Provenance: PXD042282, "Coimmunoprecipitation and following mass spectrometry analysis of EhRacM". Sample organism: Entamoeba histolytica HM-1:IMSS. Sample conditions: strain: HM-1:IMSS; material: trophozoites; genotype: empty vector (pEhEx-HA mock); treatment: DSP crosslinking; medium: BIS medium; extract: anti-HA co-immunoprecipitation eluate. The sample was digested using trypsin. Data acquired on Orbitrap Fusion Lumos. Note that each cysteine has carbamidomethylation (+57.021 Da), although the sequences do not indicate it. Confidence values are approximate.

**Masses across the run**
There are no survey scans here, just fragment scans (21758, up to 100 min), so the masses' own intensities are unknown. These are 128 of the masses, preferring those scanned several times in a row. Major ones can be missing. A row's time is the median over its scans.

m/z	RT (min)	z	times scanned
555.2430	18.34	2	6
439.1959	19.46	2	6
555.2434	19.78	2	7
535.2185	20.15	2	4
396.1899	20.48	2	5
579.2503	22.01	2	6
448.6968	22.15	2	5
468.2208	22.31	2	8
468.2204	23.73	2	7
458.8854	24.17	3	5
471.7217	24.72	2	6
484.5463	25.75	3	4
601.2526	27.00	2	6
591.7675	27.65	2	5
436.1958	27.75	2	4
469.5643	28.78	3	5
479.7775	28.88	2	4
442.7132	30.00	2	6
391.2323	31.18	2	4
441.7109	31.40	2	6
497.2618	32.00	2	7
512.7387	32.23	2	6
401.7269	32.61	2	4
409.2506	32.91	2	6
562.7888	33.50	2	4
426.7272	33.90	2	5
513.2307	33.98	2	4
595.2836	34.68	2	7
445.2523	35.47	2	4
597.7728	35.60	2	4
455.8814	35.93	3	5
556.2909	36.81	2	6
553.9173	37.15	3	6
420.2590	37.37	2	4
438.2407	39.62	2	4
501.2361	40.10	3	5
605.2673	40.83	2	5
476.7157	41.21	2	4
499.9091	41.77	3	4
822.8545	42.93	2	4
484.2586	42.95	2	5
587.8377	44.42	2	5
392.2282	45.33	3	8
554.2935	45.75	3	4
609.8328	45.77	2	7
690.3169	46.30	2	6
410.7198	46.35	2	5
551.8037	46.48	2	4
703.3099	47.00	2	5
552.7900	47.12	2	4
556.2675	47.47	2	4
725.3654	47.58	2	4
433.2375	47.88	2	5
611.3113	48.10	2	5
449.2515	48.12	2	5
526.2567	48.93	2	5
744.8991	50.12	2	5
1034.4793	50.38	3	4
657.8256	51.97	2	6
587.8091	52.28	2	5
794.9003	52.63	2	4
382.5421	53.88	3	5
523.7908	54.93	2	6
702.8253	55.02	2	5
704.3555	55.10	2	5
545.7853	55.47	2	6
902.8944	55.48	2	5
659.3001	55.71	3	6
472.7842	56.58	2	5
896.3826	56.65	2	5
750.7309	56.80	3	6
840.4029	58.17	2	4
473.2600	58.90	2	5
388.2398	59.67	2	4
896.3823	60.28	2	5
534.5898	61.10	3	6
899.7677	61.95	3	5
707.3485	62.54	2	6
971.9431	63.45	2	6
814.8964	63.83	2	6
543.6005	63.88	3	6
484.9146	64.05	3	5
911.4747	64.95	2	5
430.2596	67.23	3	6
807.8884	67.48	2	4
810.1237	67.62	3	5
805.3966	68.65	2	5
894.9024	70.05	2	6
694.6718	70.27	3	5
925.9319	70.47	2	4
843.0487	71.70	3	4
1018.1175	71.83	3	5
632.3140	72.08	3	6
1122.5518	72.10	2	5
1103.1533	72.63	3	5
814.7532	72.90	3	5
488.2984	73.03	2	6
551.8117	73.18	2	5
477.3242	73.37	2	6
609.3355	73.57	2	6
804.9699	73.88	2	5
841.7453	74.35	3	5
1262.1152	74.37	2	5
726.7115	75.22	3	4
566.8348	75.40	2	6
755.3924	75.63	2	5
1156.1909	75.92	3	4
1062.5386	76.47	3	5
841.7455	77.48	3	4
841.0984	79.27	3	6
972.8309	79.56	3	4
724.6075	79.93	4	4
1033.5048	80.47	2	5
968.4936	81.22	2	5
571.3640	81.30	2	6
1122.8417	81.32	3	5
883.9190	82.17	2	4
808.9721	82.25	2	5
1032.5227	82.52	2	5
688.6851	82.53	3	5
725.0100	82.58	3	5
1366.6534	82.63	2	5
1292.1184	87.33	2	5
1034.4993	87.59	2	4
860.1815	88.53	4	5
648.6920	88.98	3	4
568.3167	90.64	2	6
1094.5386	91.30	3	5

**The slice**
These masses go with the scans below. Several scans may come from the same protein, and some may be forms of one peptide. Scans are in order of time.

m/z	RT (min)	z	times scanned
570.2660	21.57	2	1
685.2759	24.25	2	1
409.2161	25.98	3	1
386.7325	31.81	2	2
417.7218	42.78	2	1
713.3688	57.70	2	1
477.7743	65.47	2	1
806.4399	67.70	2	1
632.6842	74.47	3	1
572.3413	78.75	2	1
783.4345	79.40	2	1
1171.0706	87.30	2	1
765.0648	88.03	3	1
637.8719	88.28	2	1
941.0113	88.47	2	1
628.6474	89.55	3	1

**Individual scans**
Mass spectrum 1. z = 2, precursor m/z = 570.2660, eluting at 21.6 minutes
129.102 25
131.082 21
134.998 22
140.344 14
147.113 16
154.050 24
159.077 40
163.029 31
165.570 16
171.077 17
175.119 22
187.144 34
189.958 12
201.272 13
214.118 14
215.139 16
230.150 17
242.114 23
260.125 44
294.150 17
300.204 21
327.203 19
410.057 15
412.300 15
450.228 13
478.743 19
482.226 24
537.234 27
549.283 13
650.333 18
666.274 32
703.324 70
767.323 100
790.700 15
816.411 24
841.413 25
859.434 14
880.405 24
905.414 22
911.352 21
First choice: TGTLTENEM[+15.9949]K [0.99]
Source protein: Phospholipid-transporting ATPase (EHI_140130, C4M462)
Peak labels: 129.102 y1-H2O, 131.082 a2, 147.113 y1, 159.077 b2, 230.150 y2-CH4SO, 242.114 b3-H2O, 260.125 b3, 294.150 y2, 482.226 y8-H2O 2+, 537.234 y4, 666.274 y5, 703.324 y6-CH4SO, 767.323 y6, 816.411 y7-CH4SO, 880.405 y7

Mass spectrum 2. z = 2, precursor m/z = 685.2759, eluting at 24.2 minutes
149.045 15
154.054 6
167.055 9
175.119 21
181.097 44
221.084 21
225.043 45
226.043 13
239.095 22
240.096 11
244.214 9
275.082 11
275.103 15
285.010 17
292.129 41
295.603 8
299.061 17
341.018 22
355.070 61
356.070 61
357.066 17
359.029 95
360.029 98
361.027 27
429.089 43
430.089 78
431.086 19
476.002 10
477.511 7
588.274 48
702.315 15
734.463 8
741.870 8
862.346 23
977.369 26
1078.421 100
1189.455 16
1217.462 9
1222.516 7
First choice: YQTDCNPSNDR [0.99]
Source protein: Uncharacterized protein (EHI_118070, C4LYZ1)
Peak labels: 175.119 y1, 275.103 b2-NH3, 292.129 b2, 588.274 y5, 702.315 y6, 862.346 y7, 977.369 y8, 1078.421 y9, 1189.455 y10-NH3

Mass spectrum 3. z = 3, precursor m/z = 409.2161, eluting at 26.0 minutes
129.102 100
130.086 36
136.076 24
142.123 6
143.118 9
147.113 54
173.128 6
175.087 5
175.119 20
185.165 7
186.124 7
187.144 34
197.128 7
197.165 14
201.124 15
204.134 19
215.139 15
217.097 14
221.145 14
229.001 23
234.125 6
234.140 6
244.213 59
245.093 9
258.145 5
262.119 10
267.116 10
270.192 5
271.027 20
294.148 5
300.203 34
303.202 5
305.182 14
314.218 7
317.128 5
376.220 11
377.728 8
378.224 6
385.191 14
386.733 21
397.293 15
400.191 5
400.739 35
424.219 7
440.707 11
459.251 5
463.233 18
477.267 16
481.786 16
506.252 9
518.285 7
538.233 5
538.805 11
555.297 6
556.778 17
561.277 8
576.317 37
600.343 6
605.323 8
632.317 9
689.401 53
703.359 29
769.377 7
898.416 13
First choice: ITIEHAHGGYK [0.99]
Source protein: Uncharacterized protein (EHI_118070, C4LYZ1)
Peak labels: 129.102 y1-H2O, 130.086 y1-NH3, 136.076 imm(Y), 147.113 y1, 187.144 a2, 197.128 b2-H2O, 215.139 b2, 385.191 y7 2+, 424.219 y4, 440.707 y8-H2O 2+, 506.252 y9 2+, 556.778 y10 2+, 561.277 y5, 576.317 b5-H2O, 632.317 y6, 769.377 y7, 898.416 y8

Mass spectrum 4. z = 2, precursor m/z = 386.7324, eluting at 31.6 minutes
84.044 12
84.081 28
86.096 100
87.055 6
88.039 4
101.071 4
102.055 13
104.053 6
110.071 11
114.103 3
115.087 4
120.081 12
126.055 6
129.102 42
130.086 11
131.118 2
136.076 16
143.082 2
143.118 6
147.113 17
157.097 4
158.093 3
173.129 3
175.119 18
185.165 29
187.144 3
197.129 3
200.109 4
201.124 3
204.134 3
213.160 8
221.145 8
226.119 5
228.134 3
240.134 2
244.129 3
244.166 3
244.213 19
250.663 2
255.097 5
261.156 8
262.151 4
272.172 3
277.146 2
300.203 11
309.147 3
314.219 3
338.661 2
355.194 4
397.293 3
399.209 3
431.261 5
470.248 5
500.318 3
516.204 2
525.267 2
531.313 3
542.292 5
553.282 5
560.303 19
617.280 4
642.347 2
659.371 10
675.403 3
First choice: LVEGLNK [0.90]
Source protein: Uncharacterized protein (EHI_152960, C4LS89)
Peak labels: 84.044 imm(E-H2O), 84.081 imm(K-NH3), 86.096 imm(L/I), 87.055 imm(N), 102.055 imm(E), 129.102 y1-H2O, 130.086 y1-NH3, 147.113 y1, 185.165 a2, 213.160 b2, 244.129 y2-NH3, 261.156 y2, 431.261 y4, 542.292 y5-H2O, 560.303 y5, 642.347 y6-NH3, 659.371 y6

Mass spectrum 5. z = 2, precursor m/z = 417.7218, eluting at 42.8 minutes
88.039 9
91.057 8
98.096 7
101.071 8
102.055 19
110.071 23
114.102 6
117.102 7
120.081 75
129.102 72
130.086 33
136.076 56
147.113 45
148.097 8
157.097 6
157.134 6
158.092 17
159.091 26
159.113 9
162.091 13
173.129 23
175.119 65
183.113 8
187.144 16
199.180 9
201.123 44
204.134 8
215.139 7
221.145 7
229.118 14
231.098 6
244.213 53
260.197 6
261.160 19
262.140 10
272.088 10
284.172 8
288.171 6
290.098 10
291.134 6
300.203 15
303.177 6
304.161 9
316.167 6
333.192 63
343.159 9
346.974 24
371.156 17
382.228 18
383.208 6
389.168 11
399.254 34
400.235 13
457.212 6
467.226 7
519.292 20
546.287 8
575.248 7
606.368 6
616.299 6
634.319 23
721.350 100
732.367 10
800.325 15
First choice: ISDSVWK [0.98]
Source protein: FYVE-type domain-containing protein (EHI_092220, C4LUY7)
Peak labels: 88.039 imm(D), 129.102 y1-H2O, 130.086 y1-NH3, 147.113 y1, 159.091 imm(W), 173.129 a2, 183.113 b2-H2O, 201.123 b2, 272.088 SDS-H2O internal, 290.098 SDS internal, 316.167 y2-NH3, 333.192 y2, 389.168 SDSV internal, 519.292 y4, 634.319 y5, 721.350 y6

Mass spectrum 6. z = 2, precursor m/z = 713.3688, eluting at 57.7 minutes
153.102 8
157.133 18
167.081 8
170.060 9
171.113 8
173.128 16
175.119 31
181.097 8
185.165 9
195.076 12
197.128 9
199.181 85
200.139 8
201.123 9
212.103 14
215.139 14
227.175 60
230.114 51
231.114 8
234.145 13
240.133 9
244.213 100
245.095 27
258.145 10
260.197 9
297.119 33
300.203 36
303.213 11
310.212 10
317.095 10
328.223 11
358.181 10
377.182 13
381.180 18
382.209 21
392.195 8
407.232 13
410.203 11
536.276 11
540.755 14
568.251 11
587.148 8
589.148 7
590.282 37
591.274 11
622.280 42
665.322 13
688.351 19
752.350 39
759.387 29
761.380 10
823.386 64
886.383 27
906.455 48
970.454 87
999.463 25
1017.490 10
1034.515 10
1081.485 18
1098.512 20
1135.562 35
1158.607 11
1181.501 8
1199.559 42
First choice: ILTQFASEEM[+15.9949]LK [0.99]
Source protein: FYVE-type domain-containing protein (EHI_092220, C4LUY7)
Peak labels: 199.181 a2, 227.175 b2, 260.197 y2, 310.212 b3-H2O, 328.223 b3, 377.182 TQF internal, 407.232 y3, 536.276 y4, 540.755 y9-H2O 2+, 591.274 y10-H2O 2+, 665.322 y5, 688.351 y6-CH4SO, 752.350 y6, 759.387 y7-CH4SO, 823.386 y7, 906.455 y8-CH4SO, 970.454 y8, 1034.515 y9-CH4SO, 1081.485 y9-NH3, 1098.512 y9, 1135.562 y10-CH4SO, 1199.559 y10

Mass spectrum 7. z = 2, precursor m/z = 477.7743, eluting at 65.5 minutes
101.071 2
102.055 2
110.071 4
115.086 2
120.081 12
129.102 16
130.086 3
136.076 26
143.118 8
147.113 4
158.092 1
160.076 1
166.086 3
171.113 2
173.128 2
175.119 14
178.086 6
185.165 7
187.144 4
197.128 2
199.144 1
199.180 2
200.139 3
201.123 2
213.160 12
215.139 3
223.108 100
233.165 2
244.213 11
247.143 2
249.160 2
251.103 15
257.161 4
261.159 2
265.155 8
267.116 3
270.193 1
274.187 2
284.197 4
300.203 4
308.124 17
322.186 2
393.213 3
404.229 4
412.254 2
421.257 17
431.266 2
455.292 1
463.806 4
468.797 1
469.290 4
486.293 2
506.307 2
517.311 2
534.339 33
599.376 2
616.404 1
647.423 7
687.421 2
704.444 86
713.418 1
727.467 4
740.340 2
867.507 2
First choice: SYGIIFVR [0.99]
Source protein: FYVE-type domain-containing protein (EHI_092220, C4LUY7)
Peak labels: 120.081 imm(F), 136.076 imm(Y), 143.118 GI-CO internal, 158.092 y1-NH3, 171.113 GI internal, 175.119 y1, 223.108 a2, 233.165 IF-CO internal, 247.143 FV internal, 251.103 b2, 257.161 y2-NH3, 261.159 IF internal, 274.187 y2, 284.197 GII internal, 308.124 b3, 404.229 y3-NH3, 421.257 y3, 431.266 GIIF internal, 517.311 y4-NH3, 534.339 y4, 647.423 y5, 687.421 y6-NH3, 704.444 y6, 867.507 y7

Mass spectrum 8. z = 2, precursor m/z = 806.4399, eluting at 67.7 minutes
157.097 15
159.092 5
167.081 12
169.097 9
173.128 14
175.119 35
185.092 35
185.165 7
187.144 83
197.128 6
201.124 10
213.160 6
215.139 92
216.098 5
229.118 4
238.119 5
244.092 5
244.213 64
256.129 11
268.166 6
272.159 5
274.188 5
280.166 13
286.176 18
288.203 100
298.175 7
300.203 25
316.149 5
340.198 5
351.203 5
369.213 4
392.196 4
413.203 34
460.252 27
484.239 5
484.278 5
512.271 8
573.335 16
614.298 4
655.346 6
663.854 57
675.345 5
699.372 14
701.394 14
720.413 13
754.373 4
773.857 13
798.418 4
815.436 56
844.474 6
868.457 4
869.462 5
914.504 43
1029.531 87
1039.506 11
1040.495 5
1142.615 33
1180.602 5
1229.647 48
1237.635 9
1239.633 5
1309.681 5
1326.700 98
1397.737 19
First choice: TLAPSIDVNQIGDIR [0.99]
Source protein: Uncharacterized protein (EHI_118070, C4LYZ1)
Peak labels: 157.097 PS-CO internal, 167.081 PS-H2O internal, 169.097 AP internal, 173.128 SI-CO internal, 175.119 y1, 185.092 PS internal, 187.144 a2, 197.128 b2-H2O, 201.124 SI internal, 215.139 b2, 229.118 ID internal, 238.119 APS-H2O internal, 256.129 APS internal, 268.166 b3-H2O, 280.166 PSI-H2O internal, 286.176 b3, 288.203 y2, 298.175 PSI internal, 316.149 SID internal, 369.213 LAPS internal, 413.203 PSID internal, 460.252 y4, 512.271 PSIDV internal, 573.335 y5, 655.346 y12-NH3 2+, 663.854 y12 2+, 699.372 y13 2+, 701.394 y6, 815.436 y7, 914.504 y8, 1029.531 y9, 1142.615 y10, 1229.647 y11, 1309.681 y12-NH3, 1326.700 y12, 1397.737 y13

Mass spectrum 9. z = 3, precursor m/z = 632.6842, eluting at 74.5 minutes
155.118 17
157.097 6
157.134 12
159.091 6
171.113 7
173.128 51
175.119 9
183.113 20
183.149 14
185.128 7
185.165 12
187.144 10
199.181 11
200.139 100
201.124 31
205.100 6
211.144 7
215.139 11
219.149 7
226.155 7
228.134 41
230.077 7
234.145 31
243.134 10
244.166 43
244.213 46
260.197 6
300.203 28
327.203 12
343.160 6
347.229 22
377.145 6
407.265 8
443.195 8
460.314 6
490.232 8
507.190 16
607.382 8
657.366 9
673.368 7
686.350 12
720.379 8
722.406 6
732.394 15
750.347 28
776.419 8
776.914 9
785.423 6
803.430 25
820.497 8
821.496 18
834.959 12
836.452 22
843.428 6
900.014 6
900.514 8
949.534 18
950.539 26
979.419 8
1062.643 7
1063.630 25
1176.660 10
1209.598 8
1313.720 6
First choice: NLVQQHNLLNDFILSK [0.99]
Source protein: Uncharacterized protein (EHI_152960, C4LS89)
Peak labels: 200.139 a2, 228.134 b2, 234.145 y2, 327.203 b3, 343.160 LND internal, 347.229 y3, 377.145 NDF internal, 460.314 y4, 490.232 LNDF internal, 607.382 y5, 657.366 y11 2+, 720.379 b6, 722.406 y6, 776.419 y13-H2O 2+, 776.914 y13-NH3 2+, 785.423 y13 2+, 834.959 y14 2+, 836.452 y7, 949.534 y8, 1176.660 y10, 1313.720 y11
Likely interfering peptide: KDFELVAINDPFM[+15.9949]DPK (3+), giving 244.166 y2, 732.394 b6, 750.347 y6, 803.430 b7, 979.419 y8

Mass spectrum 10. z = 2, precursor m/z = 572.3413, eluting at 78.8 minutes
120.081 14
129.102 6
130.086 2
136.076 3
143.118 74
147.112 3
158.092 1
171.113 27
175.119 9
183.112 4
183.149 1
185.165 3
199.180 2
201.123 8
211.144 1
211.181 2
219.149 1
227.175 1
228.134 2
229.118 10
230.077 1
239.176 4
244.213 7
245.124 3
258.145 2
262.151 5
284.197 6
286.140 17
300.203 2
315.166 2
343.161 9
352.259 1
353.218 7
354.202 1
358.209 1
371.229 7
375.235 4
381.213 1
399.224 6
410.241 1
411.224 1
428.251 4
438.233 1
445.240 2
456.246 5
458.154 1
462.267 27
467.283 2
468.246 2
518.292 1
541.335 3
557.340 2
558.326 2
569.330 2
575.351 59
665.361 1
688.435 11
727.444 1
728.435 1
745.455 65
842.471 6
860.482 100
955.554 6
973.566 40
First choice: GIIDGIISLSR [0.99]
Source protein: FYVE-type domain-containing protein (EHI_092220, C4LUY7)
Peak labels: 143.118 a2, 158.092 y1-NH3, 171.113 b2, 175.119 y1, 183.112 IS-H2O internal, 199.180 II-CO internal, 201.123 IS internal, 227.175 II internal, 229.118 ID internal, 245.124 y2-NH3, 262.151 y2, 284.197 b3, 286.140 IDG internal, 358.209 y3-NH3, 371.229 a4, 375.235 y3, 381.213 b4-H2O, 399.224 b4, 428.251 a5, 438.233 b5-H2O, 445.240 y4-NH3, 456.246 b5, 462.267 y4, 541.335 a6, 557.340 y5-H2O, 558.326 y5-NH3, 569.330 b6, 575.351 y5, 688.435 y6, 727.444 y7-H2O, 728.435 y7-NH3, 745.455 y7, 842.471 y8-H2O, 860.482 y8, 955.554 y9-H2O, 973.566 y9

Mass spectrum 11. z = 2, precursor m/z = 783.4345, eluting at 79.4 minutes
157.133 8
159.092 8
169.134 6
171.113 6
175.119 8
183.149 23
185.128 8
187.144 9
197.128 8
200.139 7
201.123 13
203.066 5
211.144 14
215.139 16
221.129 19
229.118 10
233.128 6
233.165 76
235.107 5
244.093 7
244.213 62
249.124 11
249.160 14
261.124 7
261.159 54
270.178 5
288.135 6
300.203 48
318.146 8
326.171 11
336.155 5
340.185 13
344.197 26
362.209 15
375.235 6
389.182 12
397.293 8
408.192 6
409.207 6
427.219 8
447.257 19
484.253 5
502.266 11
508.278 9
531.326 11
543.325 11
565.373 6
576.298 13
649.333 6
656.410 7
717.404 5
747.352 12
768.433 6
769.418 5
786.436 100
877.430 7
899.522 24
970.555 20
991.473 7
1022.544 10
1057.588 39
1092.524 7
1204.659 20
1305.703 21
First choice: FLTFSALPIESVNK [0.99]
Source protein: FYVE-type domain-containing protein (EHI_092220, C4LUY7)
Peak labels: 157.133 AL-CO internal, 183.149 LP-CO internal, 185.128 AL internal, 187.144 LT-CO internal, 197.128 LT-H2O internal, 211.144 LP internal, 215.139 LT internal, 221.129 TF-CO internal, 233.165 a2, 235.107 FS internal, 249.124 TF internal, 261.159 b2, 318.146 TFS-H2O internal, 336.155 TFS internal, 340.185 PIE internal, 344.197 b3-H2O, 362.209 b3, 427.219 PIES internal, 447.257 y4, 576.298 y5, 649.333 b6-H2O, 768.433 y7-H2O, 786.436 y7, 899.522 y8, 970.555 y9, 1057.588 y10, 1204.659 y11, 1305.703 b12

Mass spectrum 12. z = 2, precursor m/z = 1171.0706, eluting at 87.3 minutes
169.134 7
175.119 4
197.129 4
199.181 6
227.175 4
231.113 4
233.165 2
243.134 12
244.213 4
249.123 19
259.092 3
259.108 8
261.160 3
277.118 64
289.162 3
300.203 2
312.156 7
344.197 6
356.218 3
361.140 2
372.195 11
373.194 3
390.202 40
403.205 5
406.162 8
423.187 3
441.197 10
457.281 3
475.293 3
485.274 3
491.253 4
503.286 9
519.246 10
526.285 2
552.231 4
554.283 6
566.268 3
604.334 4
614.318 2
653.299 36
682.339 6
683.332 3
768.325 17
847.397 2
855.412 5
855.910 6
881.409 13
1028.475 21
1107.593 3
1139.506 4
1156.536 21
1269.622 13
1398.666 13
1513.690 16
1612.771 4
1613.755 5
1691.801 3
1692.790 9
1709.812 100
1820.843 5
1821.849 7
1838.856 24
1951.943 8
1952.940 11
First choice: EFIIEPVDELQFLDSYNNR [0.99]
Source protein: Uncharacterized protein (EHI_118070, C4LYZ1)
Peak labels: 169.134 PV-CO internal, 175.119 y1, 197.129 PV internal, 199.181 II-CO internal, 227.175 II internal, 233.165 FI-CO internal, 243.134 IE internal, 249.123 a2, 259.108 b2-H2O, 261.160 FI internal, 277.118 b2, 289.162 y2, 312.156 PVD internal, 356.218 IIE internal, 372.195 b3-H2O, 390.202 b3, 403.205 y3, 441.197 EPVD internal, 475.293 a4, 485.274 b4-H2O, 503.286 b4, 554.283 PVDEL internal, 566.268 y4, 614.318 b5-H2O, 653.299 y5, 682.339 PVDELQ internal, 768.325 y6, 855.412 y14 2+, 855.910 y14 2+ isotope, 881.409 y7, 1028.475 y8, 1139.506 y9-NH3, 1156.536 y9, 1269.622 y10, 1398.666 y11, 1513.690 y12, 1612.771 y13, 1691.801 y14-H2O, 1692.790 y14-NH3, 1709.812 y14, 1820.843 y15-H2O, 1821.849 y15-H2O isotope, 1838.856 y15, 1951.943 y16, 1952.940 y16 isotope

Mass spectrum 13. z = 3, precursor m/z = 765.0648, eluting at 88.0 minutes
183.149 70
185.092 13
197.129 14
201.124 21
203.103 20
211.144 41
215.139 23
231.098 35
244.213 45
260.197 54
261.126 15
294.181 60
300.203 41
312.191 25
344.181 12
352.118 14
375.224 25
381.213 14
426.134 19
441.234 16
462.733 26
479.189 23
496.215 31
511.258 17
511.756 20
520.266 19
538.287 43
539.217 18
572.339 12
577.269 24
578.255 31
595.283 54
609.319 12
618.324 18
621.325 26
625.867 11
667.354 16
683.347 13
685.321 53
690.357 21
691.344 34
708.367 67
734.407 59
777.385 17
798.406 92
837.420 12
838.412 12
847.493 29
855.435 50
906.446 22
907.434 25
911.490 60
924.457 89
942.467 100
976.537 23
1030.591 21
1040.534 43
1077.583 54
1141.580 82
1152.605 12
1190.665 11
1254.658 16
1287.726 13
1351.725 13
First choice: QTHEVLFSPLTEILM[+15.9949]YDLK [0.99]
Source protein: Uncharacterized protein (EHI_118070, C4LYZ1)
Peak labels: 183.149 PL-CO internal, 185.092 SP internal, 197.129 LT-H2O internal, 203.103 TE-CO internal, 211.144 PL internal, 215.139 LT internal, 231.098 TE internal, 260.197 y2, 261.126 LM[+15.9949] internal, 294.181 PLT-H2O internal, 312.191 PLT internal, 344.181 LTE internal, 375.224 y3, 426.134 M[+15.9949]YD internal, 441.234 PLTE internal, 462.733 b8-H2O 2+, 479.189 b4-NH3, 496.215 b4, 511.258 b9-H2O 2+, 511.756 b9-NH3 2+, 520.266 b9 2+, 538.287 y4, 539.217 LM[+15.9949]YD internal, 577.269 b5-H2O, 578.255 b5-NH3, 595.283 b5, 618.324 b11-H2O 2+, 621.325 y5-CH4SO, 667.354 y11-H2O 2+, 685.321 y5, 690.357 b6-H2O, 691.344 b6-NH3, 708.367 b6, 734.407 y6-CH4SO, 798.406 y6, 837.420 b7-H2O, 838.412 b7-NH3, 847.493 y7-CH4SO, 855.435 b7, 911.490 y7, 924.457 b8-H2O, 942.467 b8, 976.537 y8-CH4SO, 1040.534 y8, 1077.583 y9-CH4SO, 1141.580 y9, 1152.605 b10, 1190.665 y10-CH4SO, 1254.658 y10, 1287.726 y11-CH4SO, 1351.725 y11

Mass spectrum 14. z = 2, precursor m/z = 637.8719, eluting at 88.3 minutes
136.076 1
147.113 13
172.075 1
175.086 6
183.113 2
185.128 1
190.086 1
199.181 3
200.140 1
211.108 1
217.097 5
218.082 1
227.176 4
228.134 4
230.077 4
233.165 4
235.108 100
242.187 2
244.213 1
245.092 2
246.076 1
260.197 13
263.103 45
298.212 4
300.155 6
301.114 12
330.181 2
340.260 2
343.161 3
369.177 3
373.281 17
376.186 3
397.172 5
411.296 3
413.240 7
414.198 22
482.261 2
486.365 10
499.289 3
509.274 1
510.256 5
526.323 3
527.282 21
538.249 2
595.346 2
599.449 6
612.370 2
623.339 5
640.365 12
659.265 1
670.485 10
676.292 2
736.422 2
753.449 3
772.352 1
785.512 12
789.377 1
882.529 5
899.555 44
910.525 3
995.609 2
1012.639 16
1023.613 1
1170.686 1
First choice: DFINDALIILK [0.99]
Source protein: FYVE-type domain-containing protein (EHI_092220, C4LUY7)
Peak labels: 147.113 y1, 185.128 AL internal, 199.181 LI-CO internal, 200.140 IN-CO internal, 227.176 LI internal, 228.134 IN internal, 230.077 ND internal, 235.108 a2, 242.187 y2-H2O, 245.092 b2-H2O, 260.197 y2, 263.103 b2, 298.212 ALI internal, 300.155 DAL internal, 301.114 NDA internal, 340.260 LII internal, 343.161 IND internal, 373.281 y3, 376.186 b3, 411.296 ALII internal, 413.240 DALI internal, 414.198 INDA internal, 486.365 y4, 599.449 y5, 659.265 b6-NH3, 670.485 y6, 676.292 b6, 772.352 b7-NH3, 785.512 y7, 789.377 b7, 882.529 y8-NH3, 899.555 y8, 995.609 y9-NH3, 1012.639 y9

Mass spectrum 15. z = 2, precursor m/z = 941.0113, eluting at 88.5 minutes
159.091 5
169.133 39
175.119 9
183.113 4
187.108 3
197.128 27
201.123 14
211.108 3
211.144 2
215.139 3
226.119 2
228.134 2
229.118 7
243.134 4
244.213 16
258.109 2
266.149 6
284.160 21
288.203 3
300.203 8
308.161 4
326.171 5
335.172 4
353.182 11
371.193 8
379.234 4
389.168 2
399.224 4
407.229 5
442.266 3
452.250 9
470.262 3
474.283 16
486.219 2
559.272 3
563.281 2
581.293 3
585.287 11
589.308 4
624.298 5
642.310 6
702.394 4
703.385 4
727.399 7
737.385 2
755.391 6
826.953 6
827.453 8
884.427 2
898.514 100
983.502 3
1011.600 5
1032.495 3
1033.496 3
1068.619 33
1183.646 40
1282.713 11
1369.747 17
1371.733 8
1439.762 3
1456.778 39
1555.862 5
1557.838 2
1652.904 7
First choice: EVPVSSVDGIPVLDWIR [0.99]
Source protein: Uncharacterized protein (EHI_118070, C4LYZ1)
Peak labels: 159.091 imm(W), 169.133 VP-CO internal, 175.119 y1, 187.108 VS internal, 197.128 VP internal, 201.123 a2, 211.108 b2-H2O, 211.144 IP internal, 229.118 b2, 266.149 PVS-H2O internal, 284.160 PVS internal, 288.203 y2, 308.161 b3-H2O, 326.171 b3, 371.193 PVSS internal, 389.168 SSVD internal, 407.229 b4-H2O, 470.262 PVSSV internal, 474.283 y3, 581.293 b6-H2O, 585.287 PVSSVD internal, 589.308 y4, 702.394 y5, 826.953 y15 2+, 827.453 y15 2+ isotope, 898.514 y7, 983.502 b10, 1011.600 y8, 1068.619 y9, 1183.646 y10, 1282.713 y11, 1369.747 y12, 1439.762 y13-NH3, 1456.778 y13, 1652.904 y15

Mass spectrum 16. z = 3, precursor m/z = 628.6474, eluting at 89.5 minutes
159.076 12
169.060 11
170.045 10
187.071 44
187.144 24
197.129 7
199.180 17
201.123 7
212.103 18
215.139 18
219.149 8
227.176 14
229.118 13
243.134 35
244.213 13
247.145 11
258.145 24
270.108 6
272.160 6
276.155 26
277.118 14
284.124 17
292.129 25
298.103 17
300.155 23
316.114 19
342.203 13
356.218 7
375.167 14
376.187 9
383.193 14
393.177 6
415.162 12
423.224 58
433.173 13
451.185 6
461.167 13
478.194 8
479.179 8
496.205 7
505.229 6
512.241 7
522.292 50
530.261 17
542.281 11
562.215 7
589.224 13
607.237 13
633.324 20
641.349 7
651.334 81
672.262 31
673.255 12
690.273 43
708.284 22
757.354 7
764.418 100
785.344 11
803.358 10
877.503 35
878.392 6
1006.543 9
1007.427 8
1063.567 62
First choice: EGEYQTIGEIIEVFEK [0.99]
Source protein: FYVE-type domain-containing protein (EHI_092220, C4LUY7)
Peak labels: 159.076 a2, 169.060 b2-H2O, 187.071 b2, 187.144 TI-CO internal, 197.129 TI-H2O internal, 199.180 II-CO internal, 201.123 EV-CO internal, 215.139 TI internal, 219.149 VF-CO internal, 227.176 II internal, 229.118 EV internal, 243.134 EI internal, 247.145 VF internal, 258.145 y2-H2O, 272.160 TIG internal, 276.155 y2, 277.118 FE internal, 292.129 YQ internal, 298.103 b3-H2O, 300.155 IGE internal, 316.114 b3, 342.203 IEV internal, 356.218 EII internal, 375.167 YQT-H2O internal, 376.187 EVF internal, 393.177 YQT internal, 423.224 y3, 451.185 a4, 461.167 b4-H2O, 478.194 GEYQ internal, 479.179 b4, 505.229 EVFE internal, 522.292 y4, 589.224 b5-H2O, 607.237 b5, 633.324 y5-H2O, 651.334 y5, 690.273 b6-H2O, 708.284 b6, 764.418 y6, 803.358 b7-H2O, 877.503 y7, 878.392 b8, 1006.543 y8, 1007.427 b9, 1063.567 y9

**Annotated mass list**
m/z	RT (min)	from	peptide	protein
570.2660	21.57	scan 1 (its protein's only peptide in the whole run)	TGTLTENEM[+15.9949]K	Phospholipid-transporting ATPase (C4M462) (rests on one peptide)
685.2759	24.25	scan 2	YQTDCNPSNDR	Uncharacterized protein (C4LYZ1)
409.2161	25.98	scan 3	ITIEHAHGGYK	Uncharacterized protein (C4LYZ1)
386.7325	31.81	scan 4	LVEGLNK	Uncharacterized protein (C4LS89)
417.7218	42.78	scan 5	ISDSVWK	FYVE-type domain-containing protein (C4LUY7)
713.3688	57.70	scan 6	ILTQFASEEM[+15.9949]LK	FYVE-type domain-containing protein (C4LUY7)
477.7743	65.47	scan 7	SYGIIFVR	FYVE-type domain-containing protein (C4LUY7)
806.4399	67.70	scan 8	TLAPSIDVNQIGDIR	Uncharacterized protein (C4LYZ1)
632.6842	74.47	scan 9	NLVQQHNLLNDFILSK	Uncharacterized protein (C4LS89)
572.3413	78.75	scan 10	GIIDGIISLSR	FYVE-type domain-containing protein (C4LUY7)
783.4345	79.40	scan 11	FLTFSALPIESVNK	FYVE-type domain-containing protein (C4LUY7)
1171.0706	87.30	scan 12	EFIIEPVDELQFLDSYNNR	Uncharacterized protein (C4LYZ1)
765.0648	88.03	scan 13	QTHEVLFSPLTEILM[+15.9949]YDLK	Uncharacterized protein (C4LYZ1)
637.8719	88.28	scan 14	DFINDALIILK	FYVE-type domain-containing protein (C4LUY7)
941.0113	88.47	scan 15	EVPVSSVDGIPVLDWIR	Uncharacterized protein (C4LYZ1)
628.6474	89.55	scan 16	EGEYQTIGEIIEVFEK	FYVE-type domain-containing protein (C4LUY7)

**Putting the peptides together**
- Scans 2, 3, 8, 12, 13 and 15: 6 peptides of Uncharacterized protein (EHI_118070, C4LYZ1). These scans cover residues 142-160, 170-186, 375-389, 559-577, 592-602 and 614-624 of its 767 residues.
- Scans 4 and 9: 2 peptides of Uncharacterized protein (EHI_152960, C4LS89). These scans cover residues 807-822 and 971-977 of its 1408 residues.
- Scans 5, 6, 7, 10, 11, 14 and 16: 7 peptides of FYVE-type domain-containing protein (EHI_092220, C4LUY7). These scans cover residues 31-38, 186-201, 235-246, 280-286, 450-460, 799-812 and 1097-1107 of its 1311 residues.